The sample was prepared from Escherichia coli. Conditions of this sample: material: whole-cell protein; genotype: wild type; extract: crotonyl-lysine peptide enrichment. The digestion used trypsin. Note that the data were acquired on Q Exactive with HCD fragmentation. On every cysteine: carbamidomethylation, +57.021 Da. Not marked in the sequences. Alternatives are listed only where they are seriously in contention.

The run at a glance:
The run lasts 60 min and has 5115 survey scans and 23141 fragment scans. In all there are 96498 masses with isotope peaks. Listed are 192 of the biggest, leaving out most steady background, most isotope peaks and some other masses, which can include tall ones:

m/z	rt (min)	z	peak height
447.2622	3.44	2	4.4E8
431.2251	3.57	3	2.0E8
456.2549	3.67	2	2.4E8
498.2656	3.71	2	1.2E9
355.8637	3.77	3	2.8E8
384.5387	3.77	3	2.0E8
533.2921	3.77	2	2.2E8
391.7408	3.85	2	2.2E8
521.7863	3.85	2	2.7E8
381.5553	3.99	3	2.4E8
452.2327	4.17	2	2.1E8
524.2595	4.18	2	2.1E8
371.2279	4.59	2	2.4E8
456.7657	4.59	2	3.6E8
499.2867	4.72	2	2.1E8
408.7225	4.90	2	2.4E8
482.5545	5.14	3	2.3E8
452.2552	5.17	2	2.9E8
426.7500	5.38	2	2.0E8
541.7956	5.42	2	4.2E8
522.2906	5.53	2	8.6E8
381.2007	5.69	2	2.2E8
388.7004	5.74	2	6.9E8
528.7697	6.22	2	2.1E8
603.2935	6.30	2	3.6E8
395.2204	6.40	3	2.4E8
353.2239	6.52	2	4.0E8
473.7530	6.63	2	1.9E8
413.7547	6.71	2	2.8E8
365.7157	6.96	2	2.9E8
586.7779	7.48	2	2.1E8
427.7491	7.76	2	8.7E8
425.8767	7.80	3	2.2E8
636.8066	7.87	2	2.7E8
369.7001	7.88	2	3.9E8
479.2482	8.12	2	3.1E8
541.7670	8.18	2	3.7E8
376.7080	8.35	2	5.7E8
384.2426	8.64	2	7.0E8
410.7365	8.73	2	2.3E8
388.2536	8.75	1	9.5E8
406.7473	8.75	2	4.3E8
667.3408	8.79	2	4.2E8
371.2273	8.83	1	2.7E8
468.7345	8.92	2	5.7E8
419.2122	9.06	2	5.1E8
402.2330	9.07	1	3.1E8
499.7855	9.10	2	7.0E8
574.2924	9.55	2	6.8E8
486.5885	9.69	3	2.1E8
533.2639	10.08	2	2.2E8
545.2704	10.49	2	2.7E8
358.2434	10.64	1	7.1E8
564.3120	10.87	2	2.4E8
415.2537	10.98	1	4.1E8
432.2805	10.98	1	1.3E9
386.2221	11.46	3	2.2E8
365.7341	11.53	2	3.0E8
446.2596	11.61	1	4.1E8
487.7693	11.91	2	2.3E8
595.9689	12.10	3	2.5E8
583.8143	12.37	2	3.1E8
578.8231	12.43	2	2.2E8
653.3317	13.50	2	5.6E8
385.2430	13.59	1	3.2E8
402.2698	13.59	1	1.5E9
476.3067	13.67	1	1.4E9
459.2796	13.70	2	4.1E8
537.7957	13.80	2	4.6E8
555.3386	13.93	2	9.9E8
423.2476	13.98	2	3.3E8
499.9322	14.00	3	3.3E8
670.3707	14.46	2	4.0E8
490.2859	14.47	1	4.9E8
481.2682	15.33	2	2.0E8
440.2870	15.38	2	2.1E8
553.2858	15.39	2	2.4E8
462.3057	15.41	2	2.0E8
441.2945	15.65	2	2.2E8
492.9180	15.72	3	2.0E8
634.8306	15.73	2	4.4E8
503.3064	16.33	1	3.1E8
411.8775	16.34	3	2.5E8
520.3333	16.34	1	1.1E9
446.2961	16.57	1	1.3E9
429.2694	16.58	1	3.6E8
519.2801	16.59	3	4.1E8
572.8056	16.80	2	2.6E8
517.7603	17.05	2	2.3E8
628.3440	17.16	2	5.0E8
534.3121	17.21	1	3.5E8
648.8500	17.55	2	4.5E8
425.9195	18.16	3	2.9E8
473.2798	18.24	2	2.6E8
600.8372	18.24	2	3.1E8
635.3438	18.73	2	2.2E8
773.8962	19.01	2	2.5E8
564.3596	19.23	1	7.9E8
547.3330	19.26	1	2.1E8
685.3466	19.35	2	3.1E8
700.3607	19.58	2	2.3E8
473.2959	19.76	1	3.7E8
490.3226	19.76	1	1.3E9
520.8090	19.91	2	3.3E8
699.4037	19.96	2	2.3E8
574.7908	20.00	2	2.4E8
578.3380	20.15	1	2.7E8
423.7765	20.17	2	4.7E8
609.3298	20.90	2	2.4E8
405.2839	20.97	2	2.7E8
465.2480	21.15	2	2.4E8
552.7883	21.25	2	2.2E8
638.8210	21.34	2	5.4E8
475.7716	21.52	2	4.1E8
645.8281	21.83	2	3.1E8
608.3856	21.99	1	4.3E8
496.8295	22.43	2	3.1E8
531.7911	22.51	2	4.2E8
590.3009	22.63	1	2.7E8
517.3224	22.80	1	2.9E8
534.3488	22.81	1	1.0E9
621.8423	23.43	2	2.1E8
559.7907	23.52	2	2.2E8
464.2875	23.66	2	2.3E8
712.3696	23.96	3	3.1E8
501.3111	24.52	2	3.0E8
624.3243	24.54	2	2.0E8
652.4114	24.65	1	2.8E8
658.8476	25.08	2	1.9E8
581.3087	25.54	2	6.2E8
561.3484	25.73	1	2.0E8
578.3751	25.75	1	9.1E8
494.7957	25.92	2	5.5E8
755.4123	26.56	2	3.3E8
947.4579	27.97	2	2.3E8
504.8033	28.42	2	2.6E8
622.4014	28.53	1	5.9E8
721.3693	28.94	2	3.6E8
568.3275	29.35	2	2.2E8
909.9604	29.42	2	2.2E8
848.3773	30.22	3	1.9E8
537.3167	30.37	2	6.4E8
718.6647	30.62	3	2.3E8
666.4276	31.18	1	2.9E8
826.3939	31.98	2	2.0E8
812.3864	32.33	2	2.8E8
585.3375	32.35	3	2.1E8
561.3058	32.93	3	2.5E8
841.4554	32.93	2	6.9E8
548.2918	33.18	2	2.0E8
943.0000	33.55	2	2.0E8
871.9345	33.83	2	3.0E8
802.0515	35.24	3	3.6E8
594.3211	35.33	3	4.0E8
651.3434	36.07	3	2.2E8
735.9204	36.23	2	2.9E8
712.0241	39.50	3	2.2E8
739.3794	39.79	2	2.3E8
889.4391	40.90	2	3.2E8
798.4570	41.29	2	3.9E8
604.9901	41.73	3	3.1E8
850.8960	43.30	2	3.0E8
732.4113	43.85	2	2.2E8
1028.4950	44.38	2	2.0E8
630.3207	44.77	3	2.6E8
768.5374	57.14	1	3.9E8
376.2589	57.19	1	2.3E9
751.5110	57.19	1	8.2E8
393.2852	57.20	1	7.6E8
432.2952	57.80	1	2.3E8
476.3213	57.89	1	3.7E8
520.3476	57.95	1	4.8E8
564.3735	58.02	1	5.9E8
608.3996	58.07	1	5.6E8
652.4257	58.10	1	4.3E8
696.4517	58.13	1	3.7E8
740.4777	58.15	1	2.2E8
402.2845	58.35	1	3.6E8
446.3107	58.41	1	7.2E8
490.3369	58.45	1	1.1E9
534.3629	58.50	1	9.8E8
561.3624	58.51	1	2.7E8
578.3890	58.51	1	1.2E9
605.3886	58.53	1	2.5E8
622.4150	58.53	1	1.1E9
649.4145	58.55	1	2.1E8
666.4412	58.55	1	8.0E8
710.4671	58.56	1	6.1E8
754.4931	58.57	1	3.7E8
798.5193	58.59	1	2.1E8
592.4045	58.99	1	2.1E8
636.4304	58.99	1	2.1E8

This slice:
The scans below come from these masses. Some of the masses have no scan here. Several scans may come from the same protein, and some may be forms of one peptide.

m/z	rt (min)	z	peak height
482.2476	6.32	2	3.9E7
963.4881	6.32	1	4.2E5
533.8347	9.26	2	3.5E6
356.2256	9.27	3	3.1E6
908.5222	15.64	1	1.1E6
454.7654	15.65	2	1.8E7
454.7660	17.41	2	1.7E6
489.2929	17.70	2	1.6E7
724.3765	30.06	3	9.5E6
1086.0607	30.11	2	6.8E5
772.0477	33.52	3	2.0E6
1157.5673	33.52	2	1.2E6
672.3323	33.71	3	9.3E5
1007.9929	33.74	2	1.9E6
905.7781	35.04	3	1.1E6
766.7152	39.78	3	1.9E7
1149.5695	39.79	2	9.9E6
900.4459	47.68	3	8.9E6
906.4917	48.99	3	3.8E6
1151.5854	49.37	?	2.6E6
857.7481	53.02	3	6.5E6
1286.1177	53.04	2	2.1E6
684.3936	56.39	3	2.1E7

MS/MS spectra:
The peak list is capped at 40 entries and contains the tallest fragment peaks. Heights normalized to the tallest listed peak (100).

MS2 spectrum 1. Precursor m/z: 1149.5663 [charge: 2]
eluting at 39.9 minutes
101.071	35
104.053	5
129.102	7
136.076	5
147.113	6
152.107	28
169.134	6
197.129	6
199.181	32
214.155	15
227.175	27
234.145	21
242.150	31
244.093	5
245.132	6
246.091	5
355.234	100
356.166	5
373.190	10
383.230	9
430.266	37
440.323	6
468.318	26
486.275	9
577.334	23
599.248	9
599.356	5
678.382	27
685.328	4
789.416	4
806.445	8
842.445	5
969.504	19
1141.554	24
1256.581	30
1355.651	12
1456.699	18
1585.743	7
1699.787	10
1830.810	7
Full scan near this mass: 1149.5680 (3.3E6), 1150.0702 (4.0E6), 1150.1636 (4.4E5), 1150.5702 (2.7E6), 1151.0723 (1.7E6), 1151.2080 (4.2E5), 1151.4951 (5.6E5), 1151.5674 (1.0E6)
Rank 1: LIQLMNETVDGDYQTFK(cr)SK - 0.99
Source protein: Pyruvate dehydrogenase E1 component (aceE, P0AFG9)
Peak identities:
- Q immonium, 101.071
- M immonium, 104.053
- y1-H2O, 129.102
- Y immonium, 136.076
- y1, 147.113
- a2, 199.181
- internal IQ-CO, 214.155
- b2, 227.175
- y2, 234.145
- internal IQ, 242.150
- internal NE, 244.093
- internal LM, 245.132
- internal MN, 246.091
- b3, 355.234
- internal QLM, 373.190
- y3, 430.266
- a4, 440.323
- b4, 468.318
- internal IQLM, 486.275
- y4, 577.334
- b5, 599.356
- y5, 678.382
- y6-NH3, 789.416
- y6, 806.445
- b7, 842.445
- y7, 969.504
- y9, 1141.554
- y10, 1256.581
- y11, 1355.651
- y12, 1456.699
- y13, 1585.743
- y14, 1699.787
- y15, 1830.810

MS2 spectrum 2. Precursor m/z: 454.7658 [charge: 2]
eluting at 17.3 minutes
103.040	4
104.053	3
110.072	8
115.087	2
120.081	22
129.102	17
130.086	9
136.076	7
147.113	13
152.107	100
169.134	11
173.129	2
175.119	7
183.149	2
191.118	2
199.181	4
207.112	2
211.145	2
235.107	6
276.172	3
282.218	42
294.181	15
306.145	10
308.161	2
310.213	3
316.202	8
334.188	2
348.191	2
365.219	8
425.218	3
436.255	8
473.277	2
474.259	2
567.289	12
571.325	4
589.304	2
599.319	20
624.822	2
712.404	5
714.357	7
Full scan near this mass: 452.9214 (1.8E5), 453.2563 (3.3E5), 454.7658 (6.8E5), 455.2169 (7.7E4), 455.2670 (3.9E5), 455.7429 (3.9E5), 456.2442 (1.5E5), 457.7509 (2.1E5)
Rank 1: K(cr)IYAAFK - 0.99
Source protein: Pyruvate dehydrogenase E1 component (aceE, P0AFG9)
Peak identities:
- F immonium, 120.081
- y1-H2O, 129.102
- y1-NH3, 130.086
- Y immonium, 136.076
- y1, 147.113
- a1, 169.134
- internal YA-CO, 207.112
- internal YA, 235.107
- y2-H2O, 276.172
- a2, 282.218
- y2, 294.181
- internal YAA, 306.145
- b2, 310.213
- y3-NH3, 348.191
- y3, 365.219
- y4, 436.255
- b3, 473.277
- y5, 599.319
- y6, 712.404

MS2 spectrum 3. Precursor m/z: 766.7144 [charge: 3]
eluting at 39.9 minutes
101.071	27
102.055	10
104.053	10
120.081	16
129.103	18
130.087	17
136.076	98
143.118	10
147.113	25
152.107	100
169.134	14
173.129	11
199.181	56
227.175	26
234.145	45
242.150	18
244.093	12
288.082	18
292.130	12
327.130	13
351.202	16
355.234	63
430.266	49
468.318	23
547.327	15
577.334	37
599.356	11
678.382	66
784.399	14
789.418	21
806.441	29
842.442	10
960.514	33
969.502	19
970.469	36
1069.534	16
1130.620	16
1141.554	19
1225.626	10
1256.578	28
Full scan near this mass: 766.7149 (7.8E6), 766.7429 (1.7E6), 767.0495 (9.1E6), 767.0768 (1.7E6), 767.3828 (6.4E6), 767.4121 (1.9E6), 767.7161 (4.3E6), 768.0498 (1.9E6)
The same neutral mass as scan 1, in a different charge state and at about the same time. The peaks in common include scan 1's y2, y3, y4, y5, y6, y7, y9 and y10.
Rank 1: LIQLMNETVDGDYQTFK(cr)SK - 0.99
Source protein: Pyruvate dehydrogenase E1 component (aceE, P0AFG9)
Peak identities:
- Q immonium, 101.071
- E immonium, 102.055
- M immonium, 104.053
- F immonium, 120.081
- y1-H2O, 129.103
- y1-NH3, 130.087
- Y immonium, 136.076
- y1, 147.113
- a2, 199.181
- b2, 227.175
- y2, 234.145
- internal IQ, 242.150
- internal NE, 244.093
- internal DGD, 288.082
- internal YQ, 292.130
- b3, 355.234
- y3, 430.266
- b4, 468.318
- y4, 577.334
- b5, 599.356
- y5, 678.382
- y6-NH3, 789.418
- y6, 806.441
- b7, 842.442
- y7, 969.502
- y9, 1141.554
- y10, 1256.578

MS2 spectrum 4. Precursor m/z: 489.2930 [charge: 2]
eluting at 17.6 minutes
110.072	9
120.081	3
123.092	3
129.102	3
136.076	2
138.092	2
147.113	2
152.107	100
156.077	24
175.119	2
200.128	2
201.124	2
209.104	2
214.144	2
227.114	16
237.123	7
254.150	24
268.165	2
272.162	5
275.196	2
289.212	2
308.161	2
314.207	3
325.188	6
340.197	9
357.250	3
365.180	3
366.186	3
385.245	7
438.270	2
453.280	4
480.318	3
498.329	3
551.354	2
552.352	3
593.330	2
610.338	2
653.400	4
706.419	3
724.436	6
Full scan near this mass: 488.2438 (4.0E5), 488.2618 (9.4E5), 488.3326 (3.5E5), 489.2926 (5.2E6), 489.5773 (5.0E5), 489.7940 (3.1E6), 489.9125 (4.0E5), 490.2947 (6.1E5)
Rank 1: GK(cr)ATVILAH - 0.90
Source protein: Pyruvate dehydrogenase E1 component (aceE, P0AFG9)
Peak identities:
- H immonium, 110.072
- y1, 156.077
- internal TV, 201.124
- y2-H2O, 209.104
- y2, 227.114
- b2-NH3, 237.123
- b2, 254.150
- internal K(cr)A, 268.165
- internal ATV, 272.162
- b3-NH3, 308.161
- internal TVI, 314.207
- b3, 325.188
- y3, 340.197
- internal ATVI, 385.245
- y4, 453.280
- y5, 552.352
- y6, 653.400
- y7-H2O, 706.419
- y7, 724.436

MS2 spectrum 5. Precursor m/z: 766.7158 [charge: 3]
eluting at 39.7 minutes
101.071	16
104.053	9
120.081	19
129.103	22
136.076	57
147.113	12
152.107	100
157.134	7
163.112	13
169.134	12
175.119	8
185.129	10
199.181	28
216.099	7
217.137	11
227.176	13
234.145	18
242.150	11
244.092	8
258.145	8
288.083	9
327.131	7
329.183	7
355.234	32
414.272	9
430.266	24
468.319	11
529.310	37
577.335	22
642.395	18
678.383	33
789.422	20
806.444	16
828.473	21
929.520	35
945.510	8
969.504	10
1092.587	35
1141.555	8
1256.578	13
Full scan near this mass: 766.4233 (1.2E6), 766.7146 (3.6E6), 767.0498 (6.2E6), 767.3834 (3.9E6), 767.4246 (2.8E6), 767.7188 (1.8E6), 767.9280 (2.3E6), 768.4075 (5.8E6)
Same precursor as scan 3 and at about the same time. Shared peaks include scan 3's y2, y3, y4, y5, y6, y7, y9 and y10.
Rank 1: LIQLMNETVDGDYQTFK(cr)SK - 0.99
Source protein: Pyruvate dehydrogenase E1 component (aceE, P0AFG9)
Peak identities:
- Q immonium, 101.071
- M immonium, 104.053
- F immonium, 120.081
- y1-H2O, 129.103
- Y immonium, 136.076
- y1, 147.113
- a2, 199.181
- internal NE-CO, 216.099
- b2, 227.176
- y2, 234.145
- internal IQ, 242.150
- internal NE, 244.092
- internal DGD, 288.083
- b3, 355.234
- y3, 430.266
- b4, 468.319
- y4, 577.335
- y5, 678.383
- y6-NH3, 789.422
- y6, 806.444
- y7, 969.504
- y9, 1141.555
- y10, 1256.578

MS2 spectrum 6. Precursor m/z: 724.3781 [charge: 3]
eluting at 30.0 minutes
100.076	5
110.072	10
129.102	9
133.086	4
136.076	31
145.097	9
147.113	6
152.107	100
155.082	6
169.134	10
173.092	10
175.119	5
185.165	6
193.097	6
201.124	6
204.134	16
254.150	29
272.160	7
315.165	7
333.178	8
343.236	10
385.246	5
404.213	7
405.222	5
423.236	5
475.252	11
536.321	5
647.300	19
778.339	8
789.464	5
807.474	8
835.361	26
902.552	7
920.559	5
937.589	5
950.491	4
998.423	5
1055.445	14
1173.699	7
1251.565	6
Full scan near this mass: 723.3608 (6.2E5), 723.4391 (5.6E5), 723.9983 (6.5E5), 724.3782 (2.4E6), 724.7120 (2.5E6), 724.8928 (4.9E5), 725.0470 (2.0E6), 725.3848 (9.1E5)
Rank 1: ATVILAHTIK(cr)GYGMGDAAEGK - 0.99
Source protein: Pyruvate dehydrogenase E1 component (aceE, P0AFG9)
Peak identities:
- H immonium, 110.072
- y1-H2O, 129.102
- Y immonium, 136.076
- a2, 145.097
- y1, 147.113
- b2-H2O, 155.082
- b2, 173.092
- internal TV, 201.124
- y2, 204.134
- b3-H2O, 254.150
- b3, 272.160
- y3-H2O, 315.165
- y3, 333.178
- b4, 385.246
- y4, 404.213
- internal LAHT, 423.236
- y5, 475.252
- y7, 647.300
- y8, 778.339
- b8-H2O, 789.464
- b8, 807.474
- y9, 835.361
- b9-H2O, 902.552
- b9, 920.559
- y18++, 950.491
- y10, 998.423
- y11, 1055.445
- b11, 1173.699
- y12, 1251.565

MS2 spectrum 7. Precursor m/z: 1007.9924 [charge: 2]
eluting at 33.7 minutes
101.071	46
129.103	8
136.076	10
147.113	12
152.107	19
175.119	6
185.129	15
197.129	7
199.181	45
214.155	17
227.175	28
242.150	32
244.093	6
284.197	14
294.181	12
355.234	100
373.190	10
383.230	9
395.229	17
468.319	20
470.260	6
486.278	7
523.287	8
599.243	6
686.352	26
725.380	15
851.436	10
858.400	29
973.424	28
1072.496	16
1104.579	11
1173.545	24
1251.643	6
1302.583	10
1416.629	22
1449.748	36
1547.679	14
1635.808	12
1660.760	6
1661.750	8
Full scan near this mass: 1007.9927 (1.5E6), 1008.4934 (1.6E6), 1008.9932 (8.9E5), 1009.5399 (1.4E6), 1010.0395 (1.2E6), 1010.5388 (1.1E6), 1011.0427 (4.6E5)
Against scan 1, the neutral mass is about 283.15 Da lighter. Recurring here: that scan's b2, b3, b4 and y1. Moved by the same mass: that scan's y4 to 294.181 (y2 here), y5 to 395.229 (y3 here), y6 to 523.287 (y4 here), y7 to 686.352 (y5 here), y9 to 858.400 (y7 here).
Rank 1: LIQLMNETVDGDYQTFK - 0.99
Source protein: Pyruvate dehydrogenase E1 component (aceE, P0AFG9)
Peak identities:
- Q immonium, 101.071
- y1-H2O, 129.103
- Y immonium, 136.076
- y1, 147.113
- a2, 199.181
- internal IQ-CO, 214.155
- b2, 227.175
- internal IQ, 242.150
- internal NE, 244.093
- y2, 294.181
- b3, 355.234
- internal QLM, 373.190
- y3, 395.229
- b4, 468.319
- internal IQLM, 486.278
- y4, 523.287
- y5, 686.352
- y7, 858.400
- y8, 973.424
- y9, 1072.496
- y10, 1173.545
- y11, 1302.583
- y12, 1416.629
- y13, 1547.679
- y14, 1660.760
- y14 13C, 1661.750

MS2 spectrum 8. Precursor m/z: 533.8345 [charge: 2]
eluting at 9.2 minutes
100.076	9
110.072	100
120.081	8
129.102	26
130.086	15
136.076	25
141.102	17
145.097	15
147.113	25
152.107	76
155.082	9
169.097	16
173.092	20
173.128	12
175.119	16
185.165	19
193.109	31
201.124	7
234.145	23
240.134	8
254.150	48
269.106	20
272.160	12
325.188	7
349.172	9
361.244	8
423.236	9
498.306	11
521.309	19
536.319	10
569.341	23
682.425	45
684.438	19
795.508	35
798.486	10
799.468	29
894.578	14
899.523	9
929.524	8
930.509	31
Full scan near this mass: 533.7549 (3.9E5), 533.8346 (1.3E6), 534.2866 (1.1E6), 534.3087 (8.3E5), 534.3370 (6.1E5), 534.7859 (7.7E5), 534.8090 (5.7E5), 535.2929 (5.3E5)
Relative to scan 6, the neutral mass is about 1104.46 Da lighter. Recurring here: scan 6's b2, b3 and y1.
Rank 1: ATVILAHTIK - 0.99
Source protein: Pyruvate dehydrogenase E1 component (aceE, P0AFG9)
Peak identities:
- H immonium, 110.072
- y1-H2O, 129.102
- y1-NH3, 130.086
- a2, 145.097
- y1, 147.113
- b2-H2O, 155.082
- b2, 173.092
- internal TV-CO, 173.128
- internal TV, 201.124
- b3-H2O, 254.150
- b3, 272.160
- y3, 361.244
- internal LAHT, 423.236
- y4, 498.306
- y5, 569.341
- y6, 682.425
- y7, 795.508
- y8, 894.578

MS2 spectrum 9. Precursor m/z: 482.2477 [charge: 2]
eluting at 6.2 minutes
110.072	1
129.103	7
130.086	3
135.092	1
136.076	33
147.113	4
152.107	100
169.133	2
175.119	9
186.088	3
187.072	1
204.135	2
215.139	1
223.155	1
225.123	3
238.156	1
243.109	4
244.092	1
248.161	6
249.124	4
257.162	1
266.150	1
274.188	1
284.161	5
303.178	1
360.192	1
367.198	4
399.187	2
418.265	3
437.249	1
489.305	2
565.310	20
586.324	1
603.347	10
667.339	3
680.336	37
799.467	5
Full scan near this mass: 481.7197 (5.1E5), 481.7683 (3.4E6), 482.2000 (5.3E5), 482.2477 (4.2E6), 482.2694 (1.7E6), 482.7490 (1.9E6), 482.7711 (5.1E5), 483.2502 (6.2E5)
Rank 1: SK(cr)DGAYVR - 0.99
Source protein: Pyruvate dehydrogenase E1 component (aceE, P0AFG9)
Peak identities:
- Y immonium, 136.076
- y1, 175.119
- internal DGA, 244.092
- y2-NH3, 257.162
- b2-H2O, 266.150
- y2, 274.188
- b2, 284.161
- b3, 399.187
- y3, 437.249
- y5, 565.310
- y6, 680.336

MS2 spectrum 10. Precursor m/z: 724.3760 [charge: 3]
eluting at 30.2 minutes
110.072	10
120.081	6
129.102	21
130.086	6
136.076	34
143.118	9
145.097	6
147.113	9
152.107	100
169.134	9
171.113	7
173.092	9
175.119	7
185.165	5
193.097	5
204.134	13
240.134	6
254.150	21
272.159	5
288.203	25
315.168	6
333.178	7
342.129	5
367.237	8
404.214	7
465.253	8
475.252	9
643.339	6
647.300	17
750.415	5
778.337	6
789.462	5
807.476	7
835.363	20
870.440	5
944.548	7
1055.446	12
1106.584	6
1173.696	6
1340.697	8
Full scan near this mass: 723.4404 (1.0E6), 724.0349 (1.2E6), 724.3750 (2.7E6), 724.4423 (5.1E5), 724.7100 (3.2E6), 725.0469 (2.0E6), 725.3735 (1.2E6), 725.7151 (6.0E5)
The same precursor as scan 6 and at about the same time. Recurring here: scan 6's y2, y3, y4, y5, y7, y8, y9 and y11.
Rank 1: ATVILAHTIK(cr)GYGMGDAAEGK - 0.99
Source protein: Pyruvate dehydrogenase E1 component (aceE, P0AFG9)
Peak identities:
- H immonium, 110.072
- y1-H2O, 129.102
- y1-NH3, 130.086
- Y immonium, 136.076
- a2, 145.097
- y1, 147.113
- b2, 173.092
- y2, 204.134
- b3-H2O, 254.150
- b3, 272.159
- y3-H2O, 315.168
- y3, 333.178
- b4-H2O, 367.237
- y4, 404.214
- y5, 475.252
- y7, 647.300
- y8, 778.337
- b8-H2O, 789.462
- b8, 807.476
- y9, 835.363
- y11, 1055.446
- b11, 1173.696

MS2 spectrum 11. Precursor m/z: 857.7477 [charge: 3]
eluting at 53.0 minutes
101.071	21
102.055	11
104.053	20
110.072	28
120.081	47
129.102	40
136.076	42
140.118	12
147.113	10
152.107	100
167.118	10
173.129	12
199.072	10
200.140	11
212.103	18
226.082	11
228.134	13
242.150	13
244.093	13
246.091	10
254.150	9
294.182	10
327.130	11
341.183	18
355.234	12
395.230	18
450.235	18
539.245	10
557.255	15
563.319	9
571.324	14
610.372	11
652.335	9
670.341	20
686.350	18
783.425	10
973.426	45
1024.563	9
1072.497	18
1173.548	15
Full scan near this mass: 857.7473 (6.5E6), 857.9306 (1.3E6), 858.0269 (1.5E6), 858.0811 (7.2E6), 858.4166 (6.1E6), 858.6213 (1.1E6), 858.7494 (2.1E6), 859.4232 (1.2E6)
Against scan 7, the neutral mass is about 556.25 Da heavier. Shared peaks include scan 7's y1, y2, y3, y5, y8, y9 and y10. Moved by the same mass: that scan's b2 to 783.425 (b7 here), b4 to 1024.563 (b9 here).
Rank 1: DTSGK(cr)LIQLMNETVDGDYQTFK - 0.99
Source protein: Pyruvate dehydrogenase E1 component (aceE, P0AFG9)
Peak identities:
- Q immonium, 101.071
- E immonium, 102.055
- M immonium, 104.053
- F immonium, 120.081
- y1-H2O, 129.102
- Y immonium, 136.076
- y1, 147.113
- b2-H2O, 199.072
- internal NE-H2O, 226.082
- internal IQ, 242.150
- internal NE, 244.093
- internal MN, 246.091
- internal GK(cr), 254.150
- y2, 294.182
- internal SGK(cr), 341.183
- internal LIQ, 355.234
- y3, 395.230
- b5-H2O, 539.245
- b5, 557.255
- b6-H2O, 652.335
- b6, 670.341
- y5, 686.350
- b7, 783.425
- y8, 973.426
- b9, 1024.563
- y9, 1072.497
- y10, 1173.548

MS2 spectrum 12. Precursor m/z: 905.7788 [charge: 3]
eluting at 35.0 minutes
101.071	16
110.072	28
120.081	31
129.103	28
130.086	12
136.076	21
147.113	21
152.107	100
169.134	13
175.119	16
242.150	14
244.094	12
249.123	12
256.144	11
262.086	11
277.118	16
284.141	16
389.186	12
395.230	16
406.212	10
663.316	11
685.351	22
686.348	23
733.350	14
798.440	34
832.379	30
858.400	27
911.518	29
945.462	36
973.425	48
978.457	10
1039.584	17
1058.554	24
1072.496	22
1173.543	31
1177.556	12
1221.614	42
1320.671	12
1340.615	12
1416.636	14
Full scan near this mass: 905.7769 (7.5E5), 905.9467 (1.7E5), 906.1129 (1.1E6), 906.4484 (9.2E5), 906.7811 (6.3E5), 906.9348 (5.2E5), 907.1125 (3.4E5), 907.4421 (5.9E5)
Compared with scan 11, the neutral mass is about 144.09 Da heavier. Shared peaks include scan 11's y1, y3, y5, y8, y9 and y10.
Rank 1: KDTSGK(cr)LIQLM(ox)NETVDGDYQTFK - 0.70; alternatively K(cr)DTSGKLIQLM(ox)NETVDGDYQTFK - 0.30
Source protein: Pyruvate dehydrogenase E1 component (aceE, P0AFG9)
Peak identities (best match):
- Q immonium, 101.071
- F immonium, 120.081
- y1-H2O, 129.103
- y1-NH3, 130.086
- Y immonium, 136.076
- y1, 147.113
- internal IQ, 242.150
- internal NE, 244.094
- internal TF, 249.123
- internal M(ox)N, 262.086
- internal QLM(ox), 389.186
- y3, 395.230
- b6, 685.351
- y5, 686.348
- b7, 798.440
- y7, 858.400
- b8, 911.518
- y8, 973.425
- b9, 1039.584
- y9, 1072.496
- y10, 1173.543
- y20-NH3++, 1177.556
- y12, 1416.636

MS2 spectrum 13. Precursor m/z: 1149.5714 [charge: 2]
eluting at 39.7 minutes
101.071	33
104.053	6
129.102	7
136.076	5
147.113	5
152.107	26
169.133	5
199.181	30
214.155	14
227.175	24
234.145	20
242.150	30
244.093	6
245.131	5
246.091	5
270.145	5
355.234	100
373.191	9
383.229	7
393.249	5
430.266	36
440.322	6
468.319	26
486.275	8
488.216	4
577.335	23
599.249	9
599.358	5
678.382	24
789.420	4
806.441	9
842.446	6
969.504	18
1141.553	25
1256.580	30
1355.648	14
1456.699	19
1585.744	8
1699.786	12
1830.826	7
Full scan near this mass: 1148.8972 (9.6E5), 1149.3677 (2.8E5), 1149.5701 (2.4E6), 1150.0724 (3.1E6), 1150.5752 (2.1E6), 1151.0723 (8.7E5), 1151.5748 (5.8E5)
Same neutral mass as scan 5, at another charge and at about the same time. Shared peaks include that scan's y2, y3, y4, y5, y6, y7, y9 and y10.
Rank 1: LIQLMNETVDGDYQTFK(cr)SK - 0.99
Source protein: Pyruvate dehydrogenase E1 component (aceE, P0AFG9)
Peak identities:
- Q immonium, 101.071
- M immonium, 104.053
- y1-H2O, 129.102
- Y immonium, 136.076
- y1, 147.113
- a2, 199.181
- internal IQ-CO, 214.155
- b2, 227.175
- y2, 234.145
- internal IQ, 242.150
- internal NE, 244.093
- internal LM, 245.131
- internal MN, 246.091
- b3, 355.234
- internal QLM, 373.191
- y3, 430.266
- a4, 440.322
- b4, 468.319
- internal IQLM, 486.275
- internal LMNE, 488.216
- y4, 577.335
- b5, 599.358
- y5, 678.382
- y6-NH3, 789.420
- y6, 806.441
- b7, 842.446
- y7, 969.504
- y9, 1141.553
- y10, 1256.580
- y11, 1355.648
- y12, 1456.699
- y13, 1585.744
- y14, 1699.786
- y15, 1830.826

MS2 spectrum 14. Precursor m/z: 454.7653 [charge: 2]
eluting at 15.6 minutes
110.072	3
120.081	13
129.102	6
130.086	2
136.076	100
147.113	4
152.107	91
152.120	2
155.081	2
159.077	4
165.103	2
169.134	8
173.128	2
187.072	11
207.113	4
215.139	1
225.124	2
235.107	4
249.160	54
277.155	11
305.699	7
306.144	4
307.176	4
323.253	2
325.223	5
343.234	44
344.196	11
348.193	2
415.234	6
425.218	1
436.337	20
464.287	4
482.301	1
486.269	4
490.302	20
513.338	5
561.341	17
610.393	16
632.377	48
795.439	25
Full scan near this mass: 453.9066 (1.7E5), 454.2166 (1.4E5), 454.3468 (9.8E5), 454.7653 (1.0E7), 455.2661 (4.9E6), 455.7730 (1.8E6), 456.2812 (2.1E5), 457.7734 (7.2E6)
Rank 1: IYAAFK(cr)K - 0.99
Source protein: Pyruvate dehydrogenase E1 component (aceE, P0AFG9)
Peak identities:
- F immonium, 120.081
- y1-H2O, 129.102
- y1-NH3, 130.086
- Y immonium, 136.076
- y1, 147.113
- internal YA-CO, 207.113
- internal YA, 235.107
- a2, 249.160
- b2, 277.155
- internal YAA, 306.144
- y2-H2O, 325.223
- y2, 343.234
- internal FK(cr), 344.196
- b3, 348.193
- internal AFK(cr), 415.234
- internal AAFK(cr), 486.269
- y3, 490.302
- y4, 561.341
- y5, 632.377
- y6, 795.439

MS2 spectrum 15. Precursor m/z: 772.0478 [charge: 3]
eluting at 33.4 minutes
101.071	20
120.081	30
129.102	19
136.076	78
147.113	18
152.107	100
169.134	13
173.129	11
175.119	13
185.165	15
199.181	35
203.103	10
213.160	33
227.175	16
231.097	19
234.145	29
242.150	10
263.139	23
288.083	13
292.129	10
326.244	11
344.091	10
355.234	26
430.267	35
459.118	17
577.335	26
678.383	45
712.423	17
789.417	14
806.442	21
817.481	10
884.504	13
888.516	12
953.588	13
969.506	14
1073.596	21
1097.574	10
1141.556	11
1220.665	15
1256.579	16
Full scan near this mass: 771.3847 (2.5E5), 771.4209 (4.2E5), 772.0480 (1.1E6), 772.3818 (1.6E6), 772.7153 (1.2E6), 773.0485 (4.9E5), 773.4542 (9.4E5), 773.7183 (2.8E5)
Against scan 13, the neutral mass is about 15.99 Da heavier. Recurring here: that scan's y2, y3, y4, y5, y6, y7, y9 and y10.
Rank 1: LIQLM(ox)NETVDGDYQTFK(cr)SK - 0.99
Source protein: Pyruvate dehydrogenase E1 component (aceE, P0AFG9)
Peak identities:
- Q immonium, 101.071
- F immonium, 120.081
- y1-H2O, 129.102
- Y immonium, 136.076
- y1, 147.113
- a2, 199.181
- internal ET-CO, 203.103
- b2, 227.175
- internal ET, 231.097
- y2, 234.145
- internal IQ, 242.150
- internal DGD, 288.083
- internal YQ, 292.129
- b3, 355.234
- y3, 430.267
- y4, 577.335
- y5, 678.383
- y6-NH3, 789.417
- y6, 806.442
- y7, 969.506
- y9, 1141.556
- y10, 1256.579

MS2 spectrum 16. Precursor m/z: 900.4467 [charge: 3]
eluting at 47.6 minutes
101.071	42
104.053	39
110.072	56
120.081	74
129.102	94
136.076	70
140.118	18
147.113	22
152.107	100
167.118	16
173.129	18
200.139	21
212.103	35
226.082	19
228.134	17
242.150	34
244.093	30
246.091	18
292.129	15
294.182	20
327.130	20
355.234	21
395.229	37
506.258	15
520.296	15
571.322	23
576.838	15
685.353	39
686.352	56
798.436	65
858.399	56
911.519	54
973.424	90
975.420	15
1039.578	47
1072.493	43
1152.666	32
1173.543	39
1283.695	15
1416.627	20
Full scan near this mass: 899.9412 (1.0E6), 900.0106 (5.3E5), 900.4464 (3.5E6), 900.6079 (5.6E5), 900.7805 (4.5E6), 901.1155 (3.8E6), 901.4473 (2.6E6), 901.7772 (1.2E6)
Compared with scan 11, the neutral mass is about 128.10 Da heavier. Recurring here: that scan's y1, y2, y3, y5, y8, y9 and y10. Shifted by that mass: scan 11's b5 to 685.353 (b6 here), b6 to 798.436 (b7 here), b7 to 911.519 (b8 here), b9 to 1152.666 (b10 here).
Rank 1: KDTSGK(cr)LIQLMNETVDGDYQTFK - 0.90; alternatively K(cr)DTSGKLIQLMNETVDGDYQTFK - 0.05
Source protein: Pyruvate dehydrogenase E1 component (aceE, P0AFG9)
Peak identities (best match):
- Q immonium, 101.071
- M immonium, 104.053
- F immonium, 120.081
- y1-H2O, 129.102
- Y immonium, 136.076
- y1, 147.113
- internal NE-H2O, 226.082
- internal IQ, 242.150
- internal NE, 244.093
- internal MN, 246.091
- internal YQ, 292.129
- y2, 294.182
- internal LIQ, 355.234
- y3, 395.229
- y4-NH3, 506.258
- b9++, 520.296
- b10++, 576.838
- b6, 685.353
- y5, 686.352
- b7, 798.436
- y7, 858.399
- b8, 911.519
- y8, 973.424
- b9, 1039.578
- y9, 1072.493
- b10, 1152.666
- y10, 1173.543
- b11, 1283.695
- y12, 1416.627

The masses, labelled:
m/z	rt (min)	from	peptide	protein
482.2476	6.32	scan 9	SK(cr)DGAYVR	aceE
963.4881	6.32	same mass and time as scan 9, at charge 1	SK(cr)DGAYVR	aceE
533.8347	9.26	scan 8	ATVILAHTIK	aceE
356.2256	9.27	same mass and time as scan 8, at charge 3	ATVILAHTIK	aceE
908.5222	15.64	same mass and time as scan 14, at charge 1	IYAAFK(cr)K	aceE
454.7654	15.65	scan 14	IYAAFK(cr)K	aceE
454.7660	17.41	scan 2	K(cr)IYAAFK	aceE
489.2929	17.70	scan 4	GK(cr)ATVILAH	aceE
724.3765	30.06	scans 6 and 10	ATVILAHTIK(cr)GYGMGDAAEGK	aceE
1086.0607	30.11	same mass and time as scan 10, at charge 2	ATVILAHTIK(cr)GYGMGDAAEGK	aceE
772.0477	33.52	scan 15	LIQLM(ox)NETVDGDYQTFK(cr)SK	aceE
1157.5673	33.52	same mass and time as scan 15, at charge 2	LIQLM(ox)NETVDGDYQTFK(cr)SK	aceE
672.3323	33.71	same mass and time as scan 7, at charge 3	LIQLMNETVDGDYQTFK	aceE
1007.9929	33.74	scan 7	LIQLMNETVDGDYQTFK	aceE
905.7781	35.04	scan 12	KDTSGK(cr)LIQLM(ox)NETVDGDYQTFK (site uncertain)	aceE
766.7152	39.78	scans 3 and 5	LIQLMNETVDGDYQTFK(cr)SK	aceE
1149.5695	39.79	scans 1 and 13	LIQLMNETVDGDYQTFK(cr)SK	aceE
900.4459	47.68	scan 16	KDTSGK(cr)LIQLMNETVDGDYQTFK (site uncertain)	aceE
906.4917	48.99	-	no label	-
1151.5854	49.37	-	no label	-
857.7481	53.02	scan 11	DTSGK(cr)LIQLMNETVDGDYQTFK	aceE
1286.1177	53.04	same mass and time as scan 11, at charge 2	DTSGK(cr)LIQLMNETVDGDYQTFK	aceE
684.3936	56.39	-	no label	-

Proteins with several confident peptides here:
- Scans 1, 2, 3, 4, 5, 6, 7, 8, 9, 10, 11, 12, 13, 14, 15 and 16: 10 peptides of Pyruvate dehydrogenase E1 component (aceE, P0AFG9). These scans cover residues 305-335, 369-376 and 382-404 of its 887 residues.